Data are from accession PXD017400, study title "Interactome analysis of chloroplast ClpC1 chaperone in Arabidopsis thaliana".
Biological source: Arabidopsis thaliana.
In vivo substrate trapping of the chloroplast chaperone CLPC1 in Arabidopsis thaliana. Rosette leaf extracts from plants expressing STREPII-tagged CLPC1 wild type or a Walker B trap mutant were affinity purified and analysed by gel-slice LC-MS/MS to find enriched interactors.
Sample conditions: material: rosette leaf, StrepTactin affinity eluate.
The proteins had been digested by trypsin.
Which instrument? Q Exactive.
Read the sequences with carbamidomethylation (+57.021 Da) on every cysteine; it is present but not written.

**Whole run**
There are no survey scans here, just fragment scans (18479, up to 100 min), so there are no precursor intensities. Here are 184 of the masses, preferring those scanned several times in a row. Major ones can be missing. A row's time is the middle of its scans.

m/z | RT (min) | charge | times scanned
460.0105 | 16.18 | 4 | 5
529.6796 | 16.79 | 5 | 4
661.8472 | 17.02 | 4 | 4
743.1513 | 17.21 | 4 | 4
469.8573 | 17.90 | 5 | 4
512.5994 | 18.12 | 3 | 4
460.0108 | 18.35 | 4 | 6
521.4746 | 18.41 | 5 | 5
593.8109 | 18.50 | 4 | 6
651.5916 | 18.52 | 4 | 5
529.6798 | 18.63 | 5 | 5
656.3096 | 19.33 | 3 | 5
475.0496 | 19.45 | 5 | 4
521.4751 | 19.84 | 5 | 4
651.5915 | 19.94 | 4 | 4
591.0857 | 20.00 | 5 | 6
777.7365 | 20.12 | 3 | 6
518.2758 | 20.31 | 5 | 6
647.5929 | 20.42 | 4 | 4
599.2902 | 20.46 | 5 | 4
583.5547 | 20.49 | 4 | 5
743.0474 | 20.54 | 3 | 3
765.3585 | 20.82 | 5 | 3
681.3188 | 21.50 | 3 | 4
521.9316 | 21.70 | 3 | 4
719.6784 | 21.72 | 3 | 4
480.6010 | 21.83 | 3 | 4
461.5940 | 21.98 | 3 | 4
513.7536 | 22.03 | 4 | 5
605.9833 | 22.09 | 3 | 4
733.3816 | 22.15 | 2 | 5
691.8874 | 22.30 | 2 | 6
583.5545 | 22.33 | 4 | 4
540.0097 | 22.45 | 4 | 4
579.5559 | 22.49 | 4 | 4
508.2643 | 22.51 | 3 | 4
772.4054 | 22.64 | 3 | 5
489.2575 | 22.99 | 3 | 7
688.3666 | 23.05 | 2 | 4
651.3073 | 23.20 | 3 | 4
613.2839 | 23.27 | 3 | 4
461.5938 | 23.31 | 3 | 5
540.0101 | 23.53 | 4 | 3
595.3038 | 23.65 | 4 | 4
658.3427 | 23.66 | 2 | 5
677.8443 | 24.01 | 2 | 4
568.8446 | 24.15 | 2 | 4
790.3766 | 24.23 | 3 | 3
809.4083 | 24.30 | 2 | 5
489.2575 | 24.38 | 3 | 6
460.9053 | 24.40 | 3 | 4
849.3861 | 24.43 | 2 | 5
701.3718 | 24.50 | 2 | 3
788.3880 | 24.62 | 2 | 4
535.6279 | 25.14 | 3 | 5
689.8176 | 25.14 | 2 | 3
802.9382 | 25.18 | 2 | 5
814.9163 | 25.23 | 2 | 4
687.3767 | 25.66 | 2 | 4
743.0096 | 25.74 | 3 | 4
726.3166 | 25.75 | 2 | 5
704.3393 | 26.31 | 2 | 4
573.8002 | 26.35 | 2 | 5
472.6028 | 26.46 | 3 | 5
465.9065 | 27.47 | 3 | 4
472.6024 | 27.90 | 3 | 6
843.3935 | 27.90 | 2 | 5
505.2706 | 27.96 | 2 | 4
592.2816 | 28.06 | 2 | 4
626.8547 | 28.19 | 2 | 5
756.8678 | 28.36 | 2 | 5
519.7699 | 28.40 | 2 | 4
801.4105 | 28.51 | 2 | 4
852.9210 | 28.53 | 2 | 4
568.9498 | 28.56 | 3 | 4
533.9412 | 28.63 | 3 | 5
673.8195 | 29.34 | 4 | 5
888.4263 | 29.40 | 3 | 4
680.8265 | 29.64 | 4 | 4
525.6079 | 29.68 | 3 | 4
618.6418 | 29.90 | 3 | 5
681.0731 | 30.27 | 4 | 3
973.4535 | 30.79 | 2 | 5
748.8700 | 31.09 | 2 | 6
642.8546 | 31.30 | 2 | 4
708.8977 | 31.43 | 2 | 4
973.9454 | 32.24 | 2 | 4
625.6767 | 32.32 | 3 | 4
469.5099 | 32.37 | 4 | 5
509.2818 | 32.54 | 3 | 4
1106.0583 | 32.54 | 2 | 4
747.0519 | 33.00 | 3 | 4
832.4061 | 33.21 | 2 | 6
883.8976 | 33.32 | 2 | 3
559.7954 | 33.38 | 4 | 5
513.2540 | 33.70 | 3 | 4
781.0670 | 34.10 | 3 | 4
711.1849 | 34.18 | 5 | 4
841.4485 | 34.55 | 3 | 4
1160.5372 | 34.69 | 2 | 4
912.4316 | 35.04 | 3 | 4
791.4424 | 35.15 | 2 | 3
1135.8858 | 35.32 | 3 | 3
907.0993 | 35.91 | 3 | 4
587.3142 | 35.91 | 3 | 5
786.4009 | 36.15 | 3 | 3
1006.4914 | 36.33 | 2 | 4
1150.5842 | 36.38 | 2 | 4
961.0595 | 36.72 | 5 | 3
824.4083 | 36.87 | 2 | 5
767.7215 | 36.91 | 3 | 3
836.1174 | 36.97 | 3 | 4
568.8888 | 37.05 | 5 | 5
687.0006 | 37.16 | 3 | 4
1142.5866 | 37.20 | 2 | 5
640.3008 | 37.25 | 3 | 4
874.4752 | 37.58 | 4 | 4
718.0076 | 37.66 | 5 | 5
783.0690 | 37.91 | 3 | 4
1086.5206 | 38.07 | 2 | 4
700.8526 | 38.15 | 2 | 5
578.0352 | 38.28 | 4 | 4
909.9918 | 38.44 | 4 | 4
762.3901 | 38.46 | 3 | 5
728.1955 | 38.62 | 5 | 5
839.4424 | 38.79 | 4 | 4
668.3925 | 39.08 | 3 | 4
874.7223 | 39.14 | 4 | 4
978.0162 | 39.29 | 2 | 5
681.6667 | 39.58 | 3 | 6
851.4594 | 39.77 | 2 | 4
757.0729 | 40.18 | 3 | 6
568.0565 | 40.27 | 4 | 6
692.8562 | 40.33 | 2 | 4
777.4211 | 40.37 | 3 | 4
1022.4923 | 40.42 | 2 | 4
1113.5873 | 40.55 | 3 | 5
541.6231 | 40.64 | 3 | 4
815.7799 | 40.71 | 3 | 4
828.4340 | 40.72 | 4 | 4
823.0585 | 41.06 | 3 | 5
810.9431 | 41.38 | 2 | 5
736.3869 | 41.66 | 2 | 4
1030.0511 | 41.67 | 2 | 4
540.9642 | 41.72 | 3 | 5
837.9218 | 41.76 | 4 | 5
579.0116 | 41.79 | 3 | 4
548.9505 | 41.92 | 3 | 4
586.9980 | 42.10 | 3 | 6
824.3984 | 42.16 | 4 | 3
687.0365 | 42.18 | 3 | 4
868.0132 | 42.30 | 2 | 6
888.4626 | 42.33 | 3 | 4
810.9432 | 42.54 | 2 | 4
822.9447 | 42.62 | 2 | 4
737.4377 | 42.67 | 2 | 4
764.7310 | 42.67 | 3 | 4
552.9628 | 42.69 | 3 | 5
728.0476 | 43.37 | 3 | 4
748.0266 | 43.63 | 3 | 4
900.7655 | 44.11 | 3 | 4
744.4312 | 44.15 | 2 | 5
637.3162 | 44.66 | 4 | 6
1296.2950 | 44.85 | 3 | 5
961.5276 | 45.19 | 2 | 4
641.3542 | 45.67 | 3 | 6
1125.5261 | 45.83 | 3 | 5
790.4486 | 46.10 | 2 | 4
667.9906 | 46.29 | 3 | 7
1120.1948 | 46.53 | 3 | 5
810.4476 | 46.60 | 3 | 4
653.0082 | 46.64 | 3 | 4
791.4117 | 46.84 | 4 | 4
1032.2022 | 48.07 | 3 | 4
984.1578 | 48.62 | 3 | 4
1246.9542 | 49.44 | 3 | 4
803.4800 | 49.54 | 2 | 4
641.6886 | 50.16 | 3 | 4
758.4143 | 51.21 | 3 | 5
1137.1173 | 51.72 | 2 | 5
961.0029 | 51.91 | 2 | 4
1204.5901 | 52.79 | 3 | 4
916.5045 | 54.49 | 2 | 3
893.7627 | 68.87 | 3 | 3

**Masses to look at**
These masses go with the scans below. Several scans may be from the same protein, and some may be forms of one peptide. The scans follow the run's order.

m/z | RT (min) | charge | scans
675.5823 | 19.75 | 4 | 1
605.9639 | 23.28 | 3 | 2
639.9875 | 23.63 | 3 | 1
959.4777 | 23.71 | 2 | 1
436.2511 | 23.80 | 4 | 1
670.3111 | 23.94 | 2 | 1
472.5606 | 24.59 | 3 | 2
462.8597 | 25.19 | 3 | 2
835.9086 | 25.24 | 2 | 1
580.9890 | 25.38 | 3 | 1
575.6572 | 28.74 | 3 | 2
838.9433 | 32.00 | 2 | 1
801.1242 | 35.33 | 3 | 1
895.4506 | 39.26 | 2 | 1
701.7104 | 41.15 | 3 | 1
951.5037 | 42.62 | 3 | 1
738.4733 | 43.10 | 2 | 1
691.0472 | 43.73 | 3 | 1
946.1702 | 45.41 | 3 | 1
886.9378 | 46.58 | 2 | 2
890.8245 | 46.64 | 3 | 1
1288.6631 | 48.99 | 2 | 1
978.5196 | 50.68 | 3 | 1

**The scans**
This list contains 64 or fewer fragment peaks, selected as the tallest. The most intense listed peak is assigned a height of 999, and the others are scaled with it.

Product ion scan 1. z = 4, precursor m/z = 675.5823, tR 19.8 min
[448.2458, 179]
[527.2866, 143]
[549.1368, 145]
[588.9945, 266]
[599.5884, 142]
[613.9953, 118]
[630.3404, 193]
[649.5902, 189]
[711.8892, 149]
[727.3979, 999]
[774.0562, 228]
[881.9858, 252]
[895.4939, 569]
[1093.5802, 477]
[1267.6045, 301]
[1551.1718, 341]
What each peak is: y(5) at 630.3404, y(6) +P at 727.3979, y(8) +PA at 895.4939, y(8)++ at 448.2458, y(10) +PT at 1093.5802, y(23)+++ at 774.0562
Proposed sequence: DYTPSSTADAAPTKAEPTPAPPKEEK - possible, 60%; something else - possible, 40%

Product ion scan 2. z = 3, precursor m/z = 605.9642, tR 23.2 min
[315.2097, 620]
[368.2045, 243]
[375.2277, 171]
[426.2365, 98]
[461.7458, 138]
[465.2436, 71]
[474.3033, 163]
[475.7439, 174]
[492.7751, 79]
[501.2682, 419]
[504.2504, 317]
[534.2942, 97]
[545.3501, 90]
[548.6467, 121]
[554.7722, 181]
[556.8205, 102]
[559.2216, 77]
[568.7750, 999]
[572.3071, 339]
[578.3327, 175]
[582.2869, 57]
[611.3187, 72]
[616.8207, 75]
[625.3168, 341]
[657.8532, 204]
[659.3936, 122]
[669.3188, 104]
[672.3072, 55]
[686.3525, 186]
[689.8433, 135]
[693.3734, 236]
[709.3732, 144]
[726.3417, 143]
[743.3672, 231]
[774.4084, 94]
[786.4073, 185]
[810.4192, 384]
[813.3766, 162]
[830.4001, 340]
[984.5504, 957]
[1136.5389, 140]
What each peak is: y(3) +LSR at 375.2277, y(4) +V at 474.3033, y(5) +A at 545.3501, y(6) +N at 659.3936, y(7) +D at 774.4084, y(9) +PL at 984.5504, y(9)++ at 492.7751, y(10)++ +K at 556.8205, y(12)++ +SD at 657.8532, y(13)++ +A at 693.3734, y(15)++ +GE at 786.4073
Proposed sequence: EDGEASDKPLDNAVLSR - confident, 99%

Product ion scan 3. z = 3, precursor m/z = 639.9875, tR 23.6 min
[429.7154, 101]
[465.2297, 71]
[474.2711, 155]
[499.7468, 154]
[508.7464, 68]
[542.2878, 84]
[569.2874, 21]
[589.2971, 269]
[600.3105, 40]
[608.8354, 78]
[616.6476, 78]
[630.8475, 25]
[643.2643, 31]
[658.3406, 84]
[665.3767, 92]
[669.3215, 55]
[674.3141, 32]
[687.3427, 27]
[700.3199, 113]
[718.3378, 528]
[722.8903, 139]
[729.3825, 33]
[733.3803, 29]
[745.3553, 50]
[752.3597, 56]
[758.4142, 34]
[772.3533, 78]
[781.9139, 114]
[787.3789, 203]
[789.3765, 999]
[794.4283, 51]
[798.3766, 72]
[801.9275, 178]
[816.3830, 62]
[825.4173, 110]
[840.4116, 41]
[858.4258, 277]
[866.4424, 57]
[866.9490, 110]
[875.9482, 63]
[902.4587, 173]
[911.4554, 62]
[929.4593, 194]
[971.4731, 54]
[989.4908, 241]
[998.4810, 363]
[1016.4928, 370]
What each peak is: y(4) at 474.2711, y(5) +D at 589.2971, y(6) +E at 718.3378, y(7) +A at 789.3765, y(8) +L at 902.4587, y(9) +S at 989.4908, b(6) at 658.3406, b(7) +E at 787.3789, b(8) +A at 858.4258, b(8)++ at 429.7154, b(9) +A at 929.4593, b(9)++ at 465.2297, b(10) +S at 1016.4928, b(10)++ at 508.7464, y(6)-H2O at 700.3199, y(7)-NH3 at 772.3533, y(9)-H2O at 971.4731, b(5)-H2O at 569.2874, b(8)-H2O at 840.4116, b(9)-H2O at 911.4554, b(10)-H2O at 998.4810, b(10)-H2O++ at 499.7468
Proposed sequence: LSEKEAEAASLAEDAQQK - confident, 99%

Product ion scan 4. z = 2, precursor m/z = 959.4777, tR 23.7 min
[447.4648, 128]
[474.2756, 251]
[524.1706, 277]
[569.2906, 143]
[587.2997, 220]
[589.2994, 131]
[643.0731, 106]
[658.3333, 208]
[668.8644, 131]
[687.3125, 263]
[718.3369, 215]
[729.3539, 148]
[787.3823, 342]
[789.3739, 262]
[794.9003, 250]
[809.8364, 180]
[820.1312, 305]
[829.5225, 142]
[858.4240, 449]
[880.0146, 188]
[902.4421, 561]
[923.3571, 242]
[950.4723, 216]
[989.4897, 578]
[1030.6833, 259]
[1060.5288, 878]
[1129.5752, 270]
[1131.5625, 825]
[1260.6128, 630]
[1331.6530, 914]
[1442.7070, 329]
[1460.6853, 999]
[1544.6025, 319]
Same neutral mass as scan 3, in a different charge state and at about the same time. The peaks in common include scan 3's b(7), b(8), y(4), y(5), y(6), y(7), y(8) and y(9).
What each peak is: y(4) at 474.2756, y(5) +D at 589.2994, y(6) +E at 718.3369, y(7) +A at 789.3739, y(8) +L at 902.4421, y(9) +S at 989.4897, y(10) +A at 1060.5288, y(11) +A at 1131.5625, y(12) +E at 1260.6128, y(13) +A at 1331.6530, y(14) +E at 1460.6853, y(15)++ +K at 794.9003, b(5) at 587.2997, b(6) +A at 658.3333, b(7) +E at 787.3823, b(8) +A at 858.4240, b(11) +ASL at 1129.5752, b(5)-H2O at 569.2906, prec-H2O++ at 950.4723
Proposed sequence: LSEKEAEAASLAEDAQQK - confident, 99%

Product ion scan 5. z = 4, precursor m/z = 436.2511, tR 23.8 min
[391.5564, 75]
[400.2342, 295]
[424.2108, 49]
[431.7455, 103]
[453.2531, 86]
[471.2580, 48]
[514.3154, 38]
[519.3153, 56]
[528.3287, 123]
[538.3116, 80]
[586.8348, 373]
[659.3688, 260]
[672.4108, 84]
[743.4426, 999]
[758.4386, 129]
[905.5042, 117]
What each peak is: y(3) +PQR at 400.2342, y(4) +K at 528.3287, y(5) +M at 659.3688, y(6) +V at 758.4386, y(7) +F at 905.5042, y(7)++ at 453.2531, y(9)++ +GL at 538.3116, y(10)++ +P at 586.8348, y(10)+++ at 391.5564, prec-H2O++++ at 431.7455
Proposed sequence: QAIEKPGLFVMKPQR - confident, 99%

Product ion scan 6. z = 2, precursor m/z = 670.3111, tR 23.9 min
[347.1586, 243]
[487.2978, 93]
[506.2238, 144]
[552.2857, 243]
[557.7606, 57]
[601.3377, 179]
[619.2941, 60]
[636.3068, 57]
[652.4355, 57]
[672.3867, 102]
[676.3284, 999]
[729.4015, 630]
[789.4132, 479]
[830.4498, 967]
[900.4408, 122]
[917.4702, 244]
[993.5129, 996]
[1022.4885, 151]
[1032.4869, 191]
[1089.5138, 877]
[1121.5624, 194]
What each peak is: y(4) at 506.2238, y(5) +I at 619.2941, y(6) +G at 676.3284, y(7) +I at 789.4132, y(8) +Q at 917.4702, y(9) +D at 1032.4869, y(10) +G at 1089.5138, y(8)-NH3 at 900.4408
Proposed sequence: SYGDQIGIDSER - confident, 99%
Likely interfering peptide: FAQYTGANAIAGR/2 at m/z 670.34, with y(5) at 487.2978, y(8) at 729.4015, y(9) at 830.4498, y(10) at 993.5129

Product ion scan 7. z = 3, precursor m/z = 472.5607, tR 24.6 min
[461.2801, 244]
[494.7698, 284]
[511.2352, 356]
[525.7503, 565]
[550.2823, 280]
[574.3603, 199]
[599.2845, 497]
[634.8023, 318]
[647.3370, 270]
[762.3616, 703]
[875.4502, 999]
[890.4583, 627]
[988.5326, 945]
What each peak is: y(5) at 647.3370, y(6) +D at 762.3616, y(7) +K at 890.4583, y(8)++ +C at 525.7503, y(9)++ +F at 599.2845, y(10)++ +A at 634.8023
Proposed sequence: FAFCKDEETLR - confident, 99%

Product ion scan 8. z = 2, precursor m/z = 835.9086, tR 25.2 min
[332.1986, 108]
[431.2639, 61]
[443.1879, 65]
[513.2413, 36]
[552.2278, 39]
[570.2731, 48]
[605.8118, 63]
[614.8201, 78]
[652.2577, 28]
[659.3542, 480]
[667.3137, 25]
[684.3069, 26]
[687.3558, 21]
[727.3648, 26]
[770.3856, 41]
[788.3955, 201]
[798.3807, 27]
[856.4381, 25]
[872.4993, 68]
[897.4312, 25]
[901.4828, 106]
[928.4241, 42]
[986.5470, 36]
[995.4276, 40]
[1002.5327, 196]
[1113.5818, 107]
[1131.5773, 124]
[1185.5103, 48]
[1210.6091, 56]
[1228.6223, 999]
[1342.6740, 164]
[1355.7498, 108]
What each peak is: y(3) +NAK at 332.1986, y(4) +V at 431.2639, y(6) +PM at 659.3542, y(7) +E at 788.3955, y(8) +L at 901.4828, y(9) +T at 1002.5327, y(10) +E at 1131.5773, y(11) +P at 1228.6223, y(11)++ at 614.8201, y(12) +N at 1342.6740, b(4) at 443.1879, y(7)-H2O at 770.3856, y(10)-H2O at 1113.5818, y(11)-H2O at 1210.6091, y(11)-H2O++ at 605.8118, y(13)-NH3++ at 727.3648, b(6)-NH3 at 652.2577, b(9)-NH3 at 995.4276
Proposed sequence: AEQNPETLEPMVNAK - confident, 99%

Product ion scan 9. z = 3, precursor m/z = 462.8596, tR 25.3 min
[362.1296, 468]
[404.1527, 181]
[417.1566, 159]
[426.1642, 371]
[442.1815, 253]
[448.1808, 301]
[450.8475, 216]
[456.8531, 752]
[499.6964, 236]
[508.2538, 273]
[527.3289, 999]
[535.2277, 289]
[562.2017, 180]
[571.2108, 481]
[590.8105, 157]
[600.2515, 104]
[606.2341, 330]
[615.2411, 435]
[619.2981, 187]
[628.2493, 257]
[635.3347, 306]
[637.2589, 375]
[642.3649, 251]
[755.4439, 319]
What each peak is: none made
Proposed sequence: not identified

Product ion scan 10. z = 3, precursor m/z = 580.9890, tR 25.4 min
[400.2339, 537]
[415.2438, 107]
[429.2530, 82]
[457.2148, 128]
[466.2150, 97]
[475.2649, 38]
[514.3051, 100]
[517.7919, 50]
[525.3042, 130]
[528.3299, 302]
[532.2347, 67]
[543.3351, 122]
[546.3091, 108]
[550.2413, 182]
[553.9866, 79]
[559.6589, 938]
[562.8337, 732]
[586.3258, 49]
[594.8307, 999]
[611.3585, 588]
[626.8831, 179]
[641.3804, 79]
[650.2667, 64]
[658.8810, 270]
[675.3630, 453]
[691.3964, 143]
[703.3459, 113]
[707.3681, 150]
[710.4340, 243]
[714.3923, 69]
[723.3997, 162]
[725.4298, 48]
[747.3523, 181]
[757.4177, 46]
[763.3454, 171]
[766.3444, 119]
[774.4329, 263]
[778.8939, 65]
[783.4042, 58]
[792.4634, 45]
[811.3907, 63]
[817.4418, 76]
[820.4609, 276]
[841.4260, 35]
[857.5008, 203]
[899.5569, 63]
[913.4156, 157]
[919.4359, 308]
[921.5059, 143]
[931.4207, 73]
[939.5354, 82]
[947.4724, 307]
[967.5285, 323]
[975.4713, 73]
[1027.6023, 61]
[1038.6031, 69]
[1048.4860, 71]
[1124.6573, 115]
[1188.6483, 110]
What each peak is: y(3) +PQR at 400.2339, y(4) +K at 528.3299, y(5) +M[Oxidation] at 675.3630, y(6) +V at 774.4329, y(7) +F at 921.5059, y(8)++ +L at 517.7919, y(9)++ +G at 546.3091, y(10) +P at 1188.6483, y(10)++ at 594.8307, y(11)++ +K at 658.8810, y(12)++ +E at 723.3997, b(7) at 707.3681, b(8) +L at 820.4609, b(9) +F at 967.5285, y(6)-CH4SO at 710.4340, y(6)-NH3 at 757.4177, y(7)-CH4SO at 857.5008, y(9)-CH4SO at 1027.6023, y(9)-CH4SO++ at 514.3051, y(10)-CH4SO at 1124.6573, y(10)-CH4SO++ at 562.8337, y(10)-NH3++ at 586.3258, y(11)-CH4SO++ at 626.8831, y(12)-H2O++ at 714.3923, b(9)-H2O++ at 475.2649, a(8) at 792.4634, a(9) at 939.5354, prec-CH4SO+++ at 559.6589
Proposed sequence: [Gln->pyro-Glu]-QAIEKPGLFVM[Oxidation]KPQR - confident, 99%

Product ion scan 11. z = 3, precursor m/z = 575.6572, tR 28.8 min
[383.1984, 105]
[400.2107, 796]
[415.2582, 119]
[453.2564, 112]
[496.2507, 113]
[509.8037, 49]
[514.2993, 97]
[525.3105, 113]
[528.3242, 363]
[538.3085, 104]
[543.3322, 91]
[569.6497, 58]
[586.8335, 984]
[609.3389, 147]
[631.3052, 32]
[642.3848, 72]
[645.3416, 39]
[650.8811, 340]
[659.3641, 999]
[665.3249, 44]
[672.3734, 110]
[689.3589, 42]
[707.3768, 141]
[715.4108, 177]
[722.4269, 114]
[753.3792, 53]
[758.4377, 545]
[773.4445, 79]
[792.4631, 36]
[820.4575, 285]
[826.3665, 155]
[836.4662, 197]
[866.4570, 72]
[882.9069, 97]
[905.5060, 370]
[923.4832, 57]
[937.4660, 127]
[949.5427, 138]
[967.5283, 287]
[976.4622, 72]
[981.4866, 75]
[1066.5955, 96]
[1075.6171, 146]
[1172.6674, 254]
Compared with scan 10, this peptide measures about 16.00 Da lighter. Shared peaks include scan 10's b(7), b(8), b(9) and y(4). Moved by the same mass, divided by the ion's charge: scan 10's y(5) to 659.3641, y(6) to 758.4377, y(7) to 905.5060, y(8)++ to 509.8037, y(9)++ to 538.3085.
What each peak is: y(4) at 528.3242, y(5) +M at 659.3641, y(6) +V at 758.4377, y(7) +F at 905.5060, y(7)++ at 453.2564, y(8)++ +L at 509.8037, y(9) +G at 1075.6171, y(9)++ at 538.3085, y(10) +P at 1172.6674, y(10)++ at 586.8335, y(11)++ +K at 650.8811, y(12)++ +E at 715.4108, b(7) at 707.3768, b(8) +L at 820.4575, b(9) +F at 967.5283, b(10) +V at 1066.5955, y(3)-NH3 at 383.1984, b(7)-H2O at 689.3589, a(8) at 792.4631, prec-H2O+++ at 569.6497, internal PGLFVM at 645.3416
Proposed sequence: [Gln->pyro-Glu]-QAIEKPGLFVMKPQR - confident, 99%

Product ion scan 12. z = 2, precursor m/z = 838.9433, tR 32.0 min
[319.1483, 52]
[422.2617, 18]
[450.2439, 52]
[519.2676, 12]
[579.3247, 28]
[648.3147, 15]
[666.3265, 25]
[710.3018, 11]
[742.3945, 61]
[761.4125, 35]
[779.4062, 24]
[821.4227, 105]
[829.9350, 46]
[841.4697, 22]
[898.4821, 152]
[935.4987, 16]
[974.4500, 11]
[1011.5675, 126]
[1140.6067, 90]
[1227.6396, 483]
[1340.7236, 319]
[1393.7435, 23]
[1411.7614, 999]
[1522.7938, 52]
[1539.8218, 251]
What each peak is: y(5) at 579.3247, y(6) +Y at 742.3945, y(8) +GV at 898.4821, y(9) +L at 1011.5675, y(10) +E at 1140.6067, y(11) +S at 1227.6396, y(12) +I at 1340.7236, y(13) +A at 1411.7614, y(14) +Q at 1539.8218, b(4) at 450.2439, b(6) +SE at 666.3265, b(7) +L at 779.4062, b(9) +GV at 935.4987, y(13)-H2O at 1393.7435, y(14)-NH3 at 1522.7938, y(14)-H2O++ at 761.4125, b(3)-H2O at 319.1483, b(5)-H2O at 519.2676, b(6)-H2O at 648.3147, prec-H2O++ at 829.9350
Proposed sequence: HQAISELGVYGAYLR - confident, 99%

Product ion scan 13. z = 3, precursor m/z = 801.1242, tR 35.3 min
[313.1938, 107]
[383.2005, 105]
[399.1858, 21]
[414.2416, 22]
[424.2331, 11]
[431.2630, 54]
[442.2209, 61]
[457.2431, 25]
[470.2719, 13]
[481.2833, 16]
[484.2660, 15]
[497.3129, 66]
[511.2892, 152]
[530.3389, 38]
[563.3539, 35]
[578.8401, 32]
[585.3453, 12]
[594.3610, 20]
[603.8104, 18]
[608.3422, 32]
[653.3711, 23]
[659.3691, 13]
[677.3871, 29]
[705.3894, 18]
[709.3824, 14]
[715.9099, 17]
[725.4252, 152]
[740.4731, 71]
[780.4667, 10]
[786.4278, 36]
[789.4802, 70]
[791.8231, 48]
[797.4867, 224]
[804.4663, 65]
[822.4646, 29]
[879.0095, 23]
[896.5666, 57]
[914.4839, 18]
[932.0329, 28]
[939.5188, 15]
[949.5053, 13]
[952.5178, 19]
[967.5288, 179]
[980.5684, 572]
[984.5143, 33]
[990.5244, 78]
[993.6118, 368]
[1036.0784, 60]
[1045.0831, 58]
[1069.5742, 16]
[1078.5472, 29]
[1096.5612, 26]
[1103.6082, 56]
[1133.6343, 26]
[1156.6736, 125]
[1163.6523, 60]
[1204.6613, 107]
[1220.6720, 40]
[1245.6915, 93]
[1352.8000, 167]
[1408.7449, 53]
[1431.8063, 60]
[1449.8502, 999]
What each peak is: y(4) at 431.2630, y(5) +V at 530.3389, y(7) +PL at 740.4731, y(8) +G at 797.4867, y(9) +V at 896.5666, y(10) +P at 993.6118, y(10)++ at 497.3129, y(11) +Y at 1156.6736, y(11)++ at 578.8401, y(13) +PV at 1352.8000, y(14) +P at 1449.8502, y(14)++ at 725.4252, y(15)++ +K at 789.4802, y(18)++ +GLD at 932.0329, y(19)++ +P at 980.5684, y(20)++ +E at 1045.0831, b(4) at 442.2209, b(7) +PGL at 709.3824, b(9) +DK at 952.5178, b(12) +PPV at 1245.6915, b(13) +Y at 1408.7449, y(4)-NH3 at 414.2416, y(8)-NH3 at 780.4667, y(20)-H2O++ at 1036.0784, internal PPVY at 457.2431, internal PGLDK at 511.2892, internal PVGPLV at 563.3539, internal PLVNIG at 594.3610, internal PGLDKP at 608.3422, internal PPVYPV at 653.3711
Proposed sequence: ALQEPGLDKPPVYPVGPLVNIGK - confident, 99%

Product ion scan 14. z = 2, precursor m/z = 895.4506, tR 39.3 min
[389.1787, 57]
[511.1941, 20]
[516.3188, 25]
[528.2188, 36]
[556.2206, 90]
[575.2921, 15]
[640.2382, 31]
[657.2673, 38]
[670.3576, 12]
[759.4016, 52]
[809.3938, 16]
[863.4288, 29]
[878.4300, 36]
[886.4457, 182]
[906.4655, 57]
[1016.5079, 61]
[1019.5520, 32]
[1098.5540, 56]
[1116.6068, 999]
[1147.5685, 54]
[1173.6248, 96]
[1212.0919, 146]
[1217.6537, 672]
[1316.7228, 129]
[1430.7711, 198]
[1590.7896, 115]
What each peak is: y(4) at 516.3188, y(6) +NE at 759.4016, y(7) +F at 906.4655, y(8) +L at 1019.5520, y(9) +P at 1116.6068, y(10) +T at 1217.6537, y(11) +V at 1316.7228, y(12) +N at 1430.7711, y(13) +C at 1590.7896, b(5)-NH3 at 556.2206, b(6)-NH3 at 657.2673, prec-H2O++ at 886.4457
Proposed sequence: QACNVTPLFNELIDR - confident, 99%

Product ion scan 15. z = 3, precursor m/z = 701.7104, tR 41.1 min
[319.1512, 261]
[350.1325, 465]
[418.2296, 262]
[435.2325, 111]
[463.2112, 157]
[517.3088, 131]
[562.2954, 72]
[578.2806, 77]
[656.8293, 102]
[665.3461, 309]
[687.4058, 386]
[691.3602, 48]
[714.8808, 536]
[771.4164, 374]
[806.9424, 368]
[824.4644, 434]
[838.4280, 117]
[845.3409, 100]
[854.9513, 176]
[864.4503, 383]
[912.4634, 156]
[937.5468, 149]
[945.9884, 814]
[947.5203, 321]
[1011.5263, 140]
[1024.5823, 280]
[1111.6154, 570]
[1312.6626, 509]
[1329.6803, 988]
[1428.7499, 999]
What each peak is: y(4) at 418.2296, y(7) +GLV at 687.4058, y(8) +H at 824.4644, y(9) +L at 937.5468, y(10) +S at 1024.5823, y(11) +S at 1111.6154, y(12) +W[Dioxidation] at 1329.6803, y(12)++ at 665.3461, y(13) +V at 1428.7499, y(13)++ at 714.8808, y(14)++ +L at 771.4164, y(15)++ +A at 806.9424, y(16)++ +D at 864.4503, y(17)++ +Y at 945.9884, b(5) at 562.2954, y(12)-NH3 at 1312.6626, y(12)-NH3++ at 656.8293
Proposed sequence: LVYDALVW[Dioxidation]SSLHGLVVGDK - probable, 90%

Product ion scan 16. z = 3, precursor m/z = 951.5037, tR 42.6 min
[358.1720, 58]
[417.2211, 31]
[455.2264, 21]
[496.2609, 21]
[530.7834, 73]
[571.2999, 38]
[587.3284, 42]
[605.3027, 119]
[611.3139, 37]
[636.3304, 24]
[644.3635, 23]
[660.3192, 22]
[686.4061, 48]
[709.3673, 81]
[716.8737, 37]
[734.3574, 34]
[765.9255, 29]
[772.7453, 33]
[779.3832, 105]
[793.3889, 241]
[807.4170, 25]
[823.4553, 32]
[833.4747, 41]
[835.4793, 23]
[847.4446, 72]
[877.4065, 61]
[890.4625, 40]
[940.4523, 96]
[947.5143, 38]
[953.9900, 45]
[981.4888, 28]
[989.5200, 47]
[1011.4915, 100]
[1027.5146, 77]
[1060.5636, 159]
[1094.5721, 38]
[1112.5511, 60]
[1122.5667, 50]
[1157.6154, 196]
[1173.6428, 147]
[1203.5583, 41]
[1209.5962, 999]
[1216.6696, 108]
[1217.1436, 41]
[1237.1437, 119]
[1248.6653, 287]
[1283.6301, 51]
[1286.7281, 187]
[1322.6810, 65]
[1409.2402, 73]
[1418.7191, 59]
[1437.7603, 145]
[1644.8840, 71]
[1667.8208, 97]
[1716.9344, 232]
What each peak is: y(3) +YWK at 496.2609, y(6) +PEA at 793.3889, y(7) +F at 940.4523, y(8) +A at 1011.4915, y(9) +T at 1112.5511, y(10) +P at 1209.5962, y(10)++ at 605.3027, y(11) +L at 1322.6810, y(15) at 1716.9344, b(4) at 358.1720, b(5) +P at 455.2264, b(7) +GV at 611.3139, b(15)++ at 709.3673, y(12)-NH3 at 1418.7191
Proposed sequence: SGNVPGVGLM[Oxidation]HAPIALLPTAFPEAYWK - probable, 90%

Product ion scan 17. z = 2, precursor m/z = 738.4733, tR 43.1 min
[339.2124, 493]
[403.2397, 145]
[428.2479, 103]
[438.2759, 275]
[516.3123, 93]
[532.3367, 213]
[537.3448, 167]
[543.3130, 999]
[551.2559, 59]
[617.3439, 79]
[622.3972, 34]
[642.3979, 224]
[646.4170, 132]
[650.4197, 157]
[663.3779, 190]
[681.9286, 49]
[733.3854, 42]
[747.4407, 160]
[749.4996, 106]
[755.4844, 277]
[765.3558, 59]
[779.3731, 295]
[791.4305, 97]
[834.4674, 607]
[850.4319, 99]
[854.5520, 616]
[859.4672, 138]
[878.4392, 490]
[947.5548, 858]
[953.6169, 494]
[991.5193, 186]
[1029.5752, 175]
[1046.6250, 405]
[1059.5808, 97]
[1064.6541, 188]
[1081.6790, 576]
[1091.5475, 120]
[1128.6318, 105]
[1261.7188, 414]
What each peak is: y(5) at 642.3979, y(6) +I at 755.4844, y(7) +V at 854.5520, y(8) +V at 953.6169, y(9) +Q at 1081.6790, y(11)++ +PI at 646.4170, y(12)++ +A at 681.9286, b(6) at 622.3972, y(9)-NH3 at 1064.6541, internal PIQVV at 537.3448
Proposed sequence: IAPIQVVIVPIWK - confident, 99%
Likely interfering peptide: LVSQVISSLTASLR/2 at m/z 737.44, with b(4) at 428.2479, y(7) at 747.4407, y(8) at 834.4674, y(9) at 947.5548, y(10) at 1046.6250, y(12) at 1261.7188

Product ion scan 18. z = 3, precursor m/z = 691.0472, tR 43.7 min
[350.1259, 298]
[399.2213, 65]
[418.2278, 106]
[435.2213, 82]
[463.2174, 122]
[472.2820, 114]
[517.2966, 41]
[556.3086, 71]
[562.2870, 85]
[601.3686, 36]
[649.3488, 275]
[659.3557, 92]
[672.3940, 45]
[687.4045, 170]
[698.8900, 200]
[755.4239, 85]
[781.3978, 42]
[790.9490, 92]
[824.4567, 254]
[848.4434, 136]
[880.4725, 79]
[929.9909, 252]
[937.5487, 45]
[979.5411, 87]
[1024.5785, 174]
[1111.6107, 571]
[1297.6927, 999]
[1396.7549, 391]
Compared with scan 15, the neutral mass is about 31.99 Da lighter. The peaks in common include that scan's b(5), y(4), y(7), y(8), y(9), y(10) and y(11). Moved by the same mass, divided by the ion's charge: that scan's y(12) to 1297.6927, y(12)++ to 649.3488, y(13) to 1396.7549, y(13)++ to 698.8900, y(14)++ to 755.4239.
What each peak is: y(4) at 418.2278, y(5) +V at 517.2966, y(7) +GL at 687.4045, y(8) +H at 824.4567, y(9) +L at 937.5487, y(10) +S at 1024.5785, y(11) +S at 1111.6107, y(11)++ at 556.3086, y(12) +W at 1297.6927, y(12)++ at 649.3488, y(13) +V at 1396.7549, y(13)++ at 698.8900, y(14)++ +L at 755.4239, y(15)++ +A at 790.9490, y(16)++ +D at 848.4434, y(17)++ +Y at 929.9909, b(5) at 562.2870, internal DALV at 399.2213, internal YDAL at 463.2174
Proposed sequence: LVYDALVWSSLHGLVVGDK - confident, 99%

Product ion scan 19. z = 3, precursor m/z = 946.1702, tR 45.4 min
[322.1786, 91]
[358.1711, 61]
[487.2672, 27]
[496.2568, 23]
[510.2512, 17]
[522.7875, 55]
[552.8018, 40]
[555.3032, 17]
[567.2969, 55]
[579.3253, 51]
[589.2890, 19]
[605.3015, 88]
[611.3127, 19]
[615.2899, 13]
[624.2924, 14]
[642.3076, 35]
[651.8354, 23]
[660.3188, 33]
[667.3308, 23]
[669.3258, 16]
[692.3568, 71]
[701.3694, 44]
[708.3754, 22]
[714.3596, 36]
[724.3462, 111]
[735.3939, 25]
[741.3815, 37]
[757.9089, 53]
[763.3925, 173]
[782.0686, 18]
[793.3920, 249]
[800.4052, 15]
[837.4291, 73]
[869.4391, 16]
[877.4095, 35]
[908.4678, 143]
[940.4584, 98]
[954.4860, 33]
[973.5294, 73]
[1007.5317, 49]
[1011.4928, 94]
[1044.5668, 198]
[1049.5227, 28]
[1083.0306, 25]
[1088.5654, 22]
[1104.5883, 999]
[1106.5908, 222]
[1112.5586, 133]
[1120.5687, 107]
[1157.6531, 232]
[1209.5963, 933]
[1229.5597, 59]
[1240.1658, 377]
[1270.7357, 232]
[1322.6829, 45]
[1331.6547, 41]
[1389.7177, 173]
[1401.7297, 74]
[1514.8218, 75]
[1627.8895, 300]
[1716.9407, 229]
Against scan 16, the neutral mass is about 16.00 Da lighter. Shared peaks include that scan's y(6), y(7), y(8), y(9), y(10), y(10)++, y(11) and y(15). Moved by the same mass, divided by the ion's charge: that scan's b(15)++ to 701.3694.
What each peak is: y(3) +YWK at 496.2568, y(4) +A at 567.2969, y(6) +PE at 793.3920, y(7) +F at 940.4584, y(8) +A at 1011.4928, y(9) +T at 1112.5586, y(10) +P at 1209.5963, y(10)++ at 605.3015, y(11) +L at 1322.6829, y(15) at 1716.9407, y(23)++ at 1240.1658, b(4) at 358.1711, b(7) +PGV at 611.3127, b(11) at 1049.5227, b(12) +A at 1120.5687, b(15) +PIA at 1401.7297, b(15)++ at 701.3694, b(16) +L at 1514.8218, b(16)++ at 757.9089, b(17) +L at 1627.8895, y(20)-H2O++ at 1104.5883, b(15)-H2O++ at 692.3568
Proposed sequence: SGNVPGVGLMHAPIALLPTAFPEAYWK - confident, 99%

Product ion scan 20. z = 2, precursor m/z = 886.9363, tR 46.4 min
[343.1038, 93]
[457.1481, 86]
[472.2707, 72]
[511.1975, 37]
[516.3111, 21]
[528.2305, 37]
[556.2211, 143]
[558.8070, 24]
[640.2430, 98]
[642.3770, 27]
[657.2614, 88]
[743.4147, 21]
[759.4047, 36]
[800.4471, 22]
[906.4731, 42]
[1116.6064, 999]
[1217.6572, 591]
Relative to scan 14, the neutral mass is about 17.03 Da lighter. Recurring here: scan 14's y(4), y(6), y(7), y(9) and y(10).
What each peak is: y(4) at 516.3111, y(6) +NE at 759.4047, y(7) +F at 906.4731, y(9) +PL at 1116.6064, y(9)++ at 558.8070, y(10) +T at 1217.6572, b(3) +[Gln->pyro-Glu]-QAC at 343.1038, b(4) +N at 457.1481, b(5) +V at 556.2211, b(6) +T at 657.2614, b(6)-NH3 at 640.2430
Proposed sequence: [Gln->pyro-Glu]-QACNVTPLFNELIDR - confident, 99%

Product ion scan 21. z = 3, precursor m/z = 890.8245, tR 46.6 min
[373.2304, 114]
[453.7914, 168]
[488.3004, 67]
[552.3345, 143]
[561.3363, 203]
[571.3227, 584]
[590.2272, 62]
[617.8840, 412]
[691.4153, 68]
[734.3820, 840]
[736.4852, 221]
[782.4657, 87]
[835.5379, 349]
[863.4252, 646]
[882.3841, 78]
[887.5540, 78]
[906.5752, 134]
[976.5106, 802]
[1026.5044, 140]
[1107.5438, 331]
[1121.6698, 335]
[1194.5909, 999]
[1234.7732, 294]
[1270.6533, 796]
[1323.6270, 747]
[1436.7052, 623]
What each peak is: y(5) at 571.3227, y(6) +Y at 734.3820, y(7) +E at 863.4252, y(8) +I at 976.5106, y(9) +M at 1107.5438, y(10) +S at 1194.5909, y(11) +E at 1323.6270, y(12) +L at 1436.7052, b(7) at 736.4852, b(8) +V at 835.5379, b(9) +A at 906.5752, b(9)++ at 453.7914, b(11) +SQ at 1121.6698, b(11)++ at 561.3363, b(12) +L at 1234.7732, b(12)++ at 617.8840, b(15)++ +LES at 782.4657, b(10)-H2O++ at 488.3004, b(11)-H2O++ at 552.3345
Proposed sequence: ALNKPVIVASQLLESMIEYPTPTR - confident, 99%

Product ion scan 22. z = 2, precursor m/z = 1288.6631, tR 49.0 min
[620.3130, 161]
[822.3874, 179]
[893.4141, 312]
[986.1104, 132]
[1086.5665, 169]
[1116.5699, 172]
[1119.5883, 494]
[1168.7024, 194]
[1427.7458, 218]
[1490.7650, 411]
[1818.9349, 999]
What each peak is: y(6) at 620.3130, y(8) +SD at 822.3874, y(9) +A at 893.4141, y(11) +IL at 1119.5883, y(14) +EEI at 1490.7650, y(17) +TNL at 1818.9349, b(10) at 1086.5665
Proposed sequence: IESIDSLTNLEEIILASDGAM[Oxidation]VAR - probable, 90%

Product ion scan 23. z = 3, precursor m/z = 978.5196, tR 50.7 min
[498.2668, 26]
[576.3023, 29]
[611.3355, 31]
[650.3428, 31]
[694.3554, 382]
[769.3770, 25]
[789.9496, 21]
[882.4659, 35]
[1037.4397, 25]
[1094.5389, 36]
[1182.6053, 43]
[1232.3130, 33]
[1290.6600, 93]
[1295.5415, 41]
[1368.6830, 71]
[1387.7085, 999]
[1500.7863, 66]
What each peak is: y(6) at 650.3428, y(10) at 1094.5389, y(12) +PV at 1290.6600, y(13) +P at 1387.7085, y(13)++ at 694.3554, y(14) +L at 1500.7863, b(6)-H2O at 611.3355, b(9)-H2O at 882.4659
Proposed sequence: TVLDSLPSSISSVFLPPVDLTDLSSSTR - possible, 60%; something else - possible, 40%

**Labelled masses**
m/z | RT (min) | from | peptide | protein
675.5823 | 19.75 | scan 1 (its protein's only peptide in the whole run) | DYTPSSTADAAPTKAEPTPAPPKEEK (uncertain) | At1g54220, if the peptide is right (rests on one peptide)
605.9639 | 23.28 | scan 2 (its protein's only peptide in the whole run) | EDGEASDKPLDNAVLSR | CPK3 (rests on one peptide)
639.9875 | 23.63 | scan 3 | LSEKEAEAASLAEDAQQK | PTAC16
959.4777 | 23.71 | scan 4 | LSEKEAEAASLAEDAQQK | PTAC16
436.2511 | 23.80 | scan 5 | QAIEKPGLFVMKPQR | GSH2
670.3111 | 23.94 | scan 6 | SYGDQIGIDSER | GSH2
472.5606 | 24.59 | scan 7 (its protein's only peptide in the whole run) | FAFCKDEETLR | DIS3-like exonuclease 2 (A0A7G2E6X0) (rests on one peptide)
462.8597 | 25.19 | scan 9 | unknown | -
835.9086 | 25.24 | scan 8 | AEQNPETLEPMVNAK | CSN1
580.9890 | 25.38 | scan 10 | [Gln->pyro-Glu]-QAIEKPGLFVM[Oxidation]KPQR | GSH2
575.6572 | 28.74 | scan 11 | [Gln->pyro-Glu]-QAIEKPGLFVMKPQR | GSH2
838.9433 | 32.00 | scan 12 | HQAISELGVYGAYLR | GSH2
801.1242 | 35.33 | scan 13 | ALQEPGLDKPPVYPVGPLVNIGK | UGT72B1
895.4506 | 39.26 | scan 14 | QACNVTPLFNELIDR | GSH2
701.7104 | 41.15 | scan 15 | LVYDALVW[Dioxidation]SSLHGLVVGDK | GSH2
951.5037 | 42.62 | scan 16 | SGNVPGVGLM[Oxidation]HAPIALLPTAFPEAYWK | GSH2
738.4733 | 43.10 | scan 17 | IAPIQVVIVPIWK | OVA6
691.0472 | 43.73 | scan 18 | LVYDALVWSSLHGLVVGDK | GSH2
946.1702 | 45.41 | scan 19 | SGNVPGVGLMHAPIALLPTAFPEAYWK | GSH2
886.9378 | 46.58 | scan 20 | [Gln->pyro-Glu]-QACNVTPLFNELIDR | GSH2
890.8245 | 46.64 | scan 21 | ALNKPVIVASQLLESMIEYPTPTR | PKP1
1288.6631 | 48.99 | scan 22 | IESIDSLTNLEEIILASDGAM[Oxidation]VAR | PKP1
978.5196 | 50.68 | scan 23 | TVLDSLPSSISSVFLPPVDLTDLSSSTR (uncertain) | UGT72B1, if the peptide is right

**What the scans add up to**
- Scans 5, 6, 10, 11, 12, 14, 15, 16, 18, 19 and 20: 6 peptides of Glutathione synthetase, chloroplastic (GSH2, P46416). These scans cover residues 82-100, 105-146, 234-245, 417-431 and 485-499 of its 539 residues.
- Scans 21 and 22: 2 peptides of Plastidial pyruvate kinase 1, chloroplastic (PKP1, Q9LIK0). These scans cover residues 345-368 and 393-416 of its 596 residues.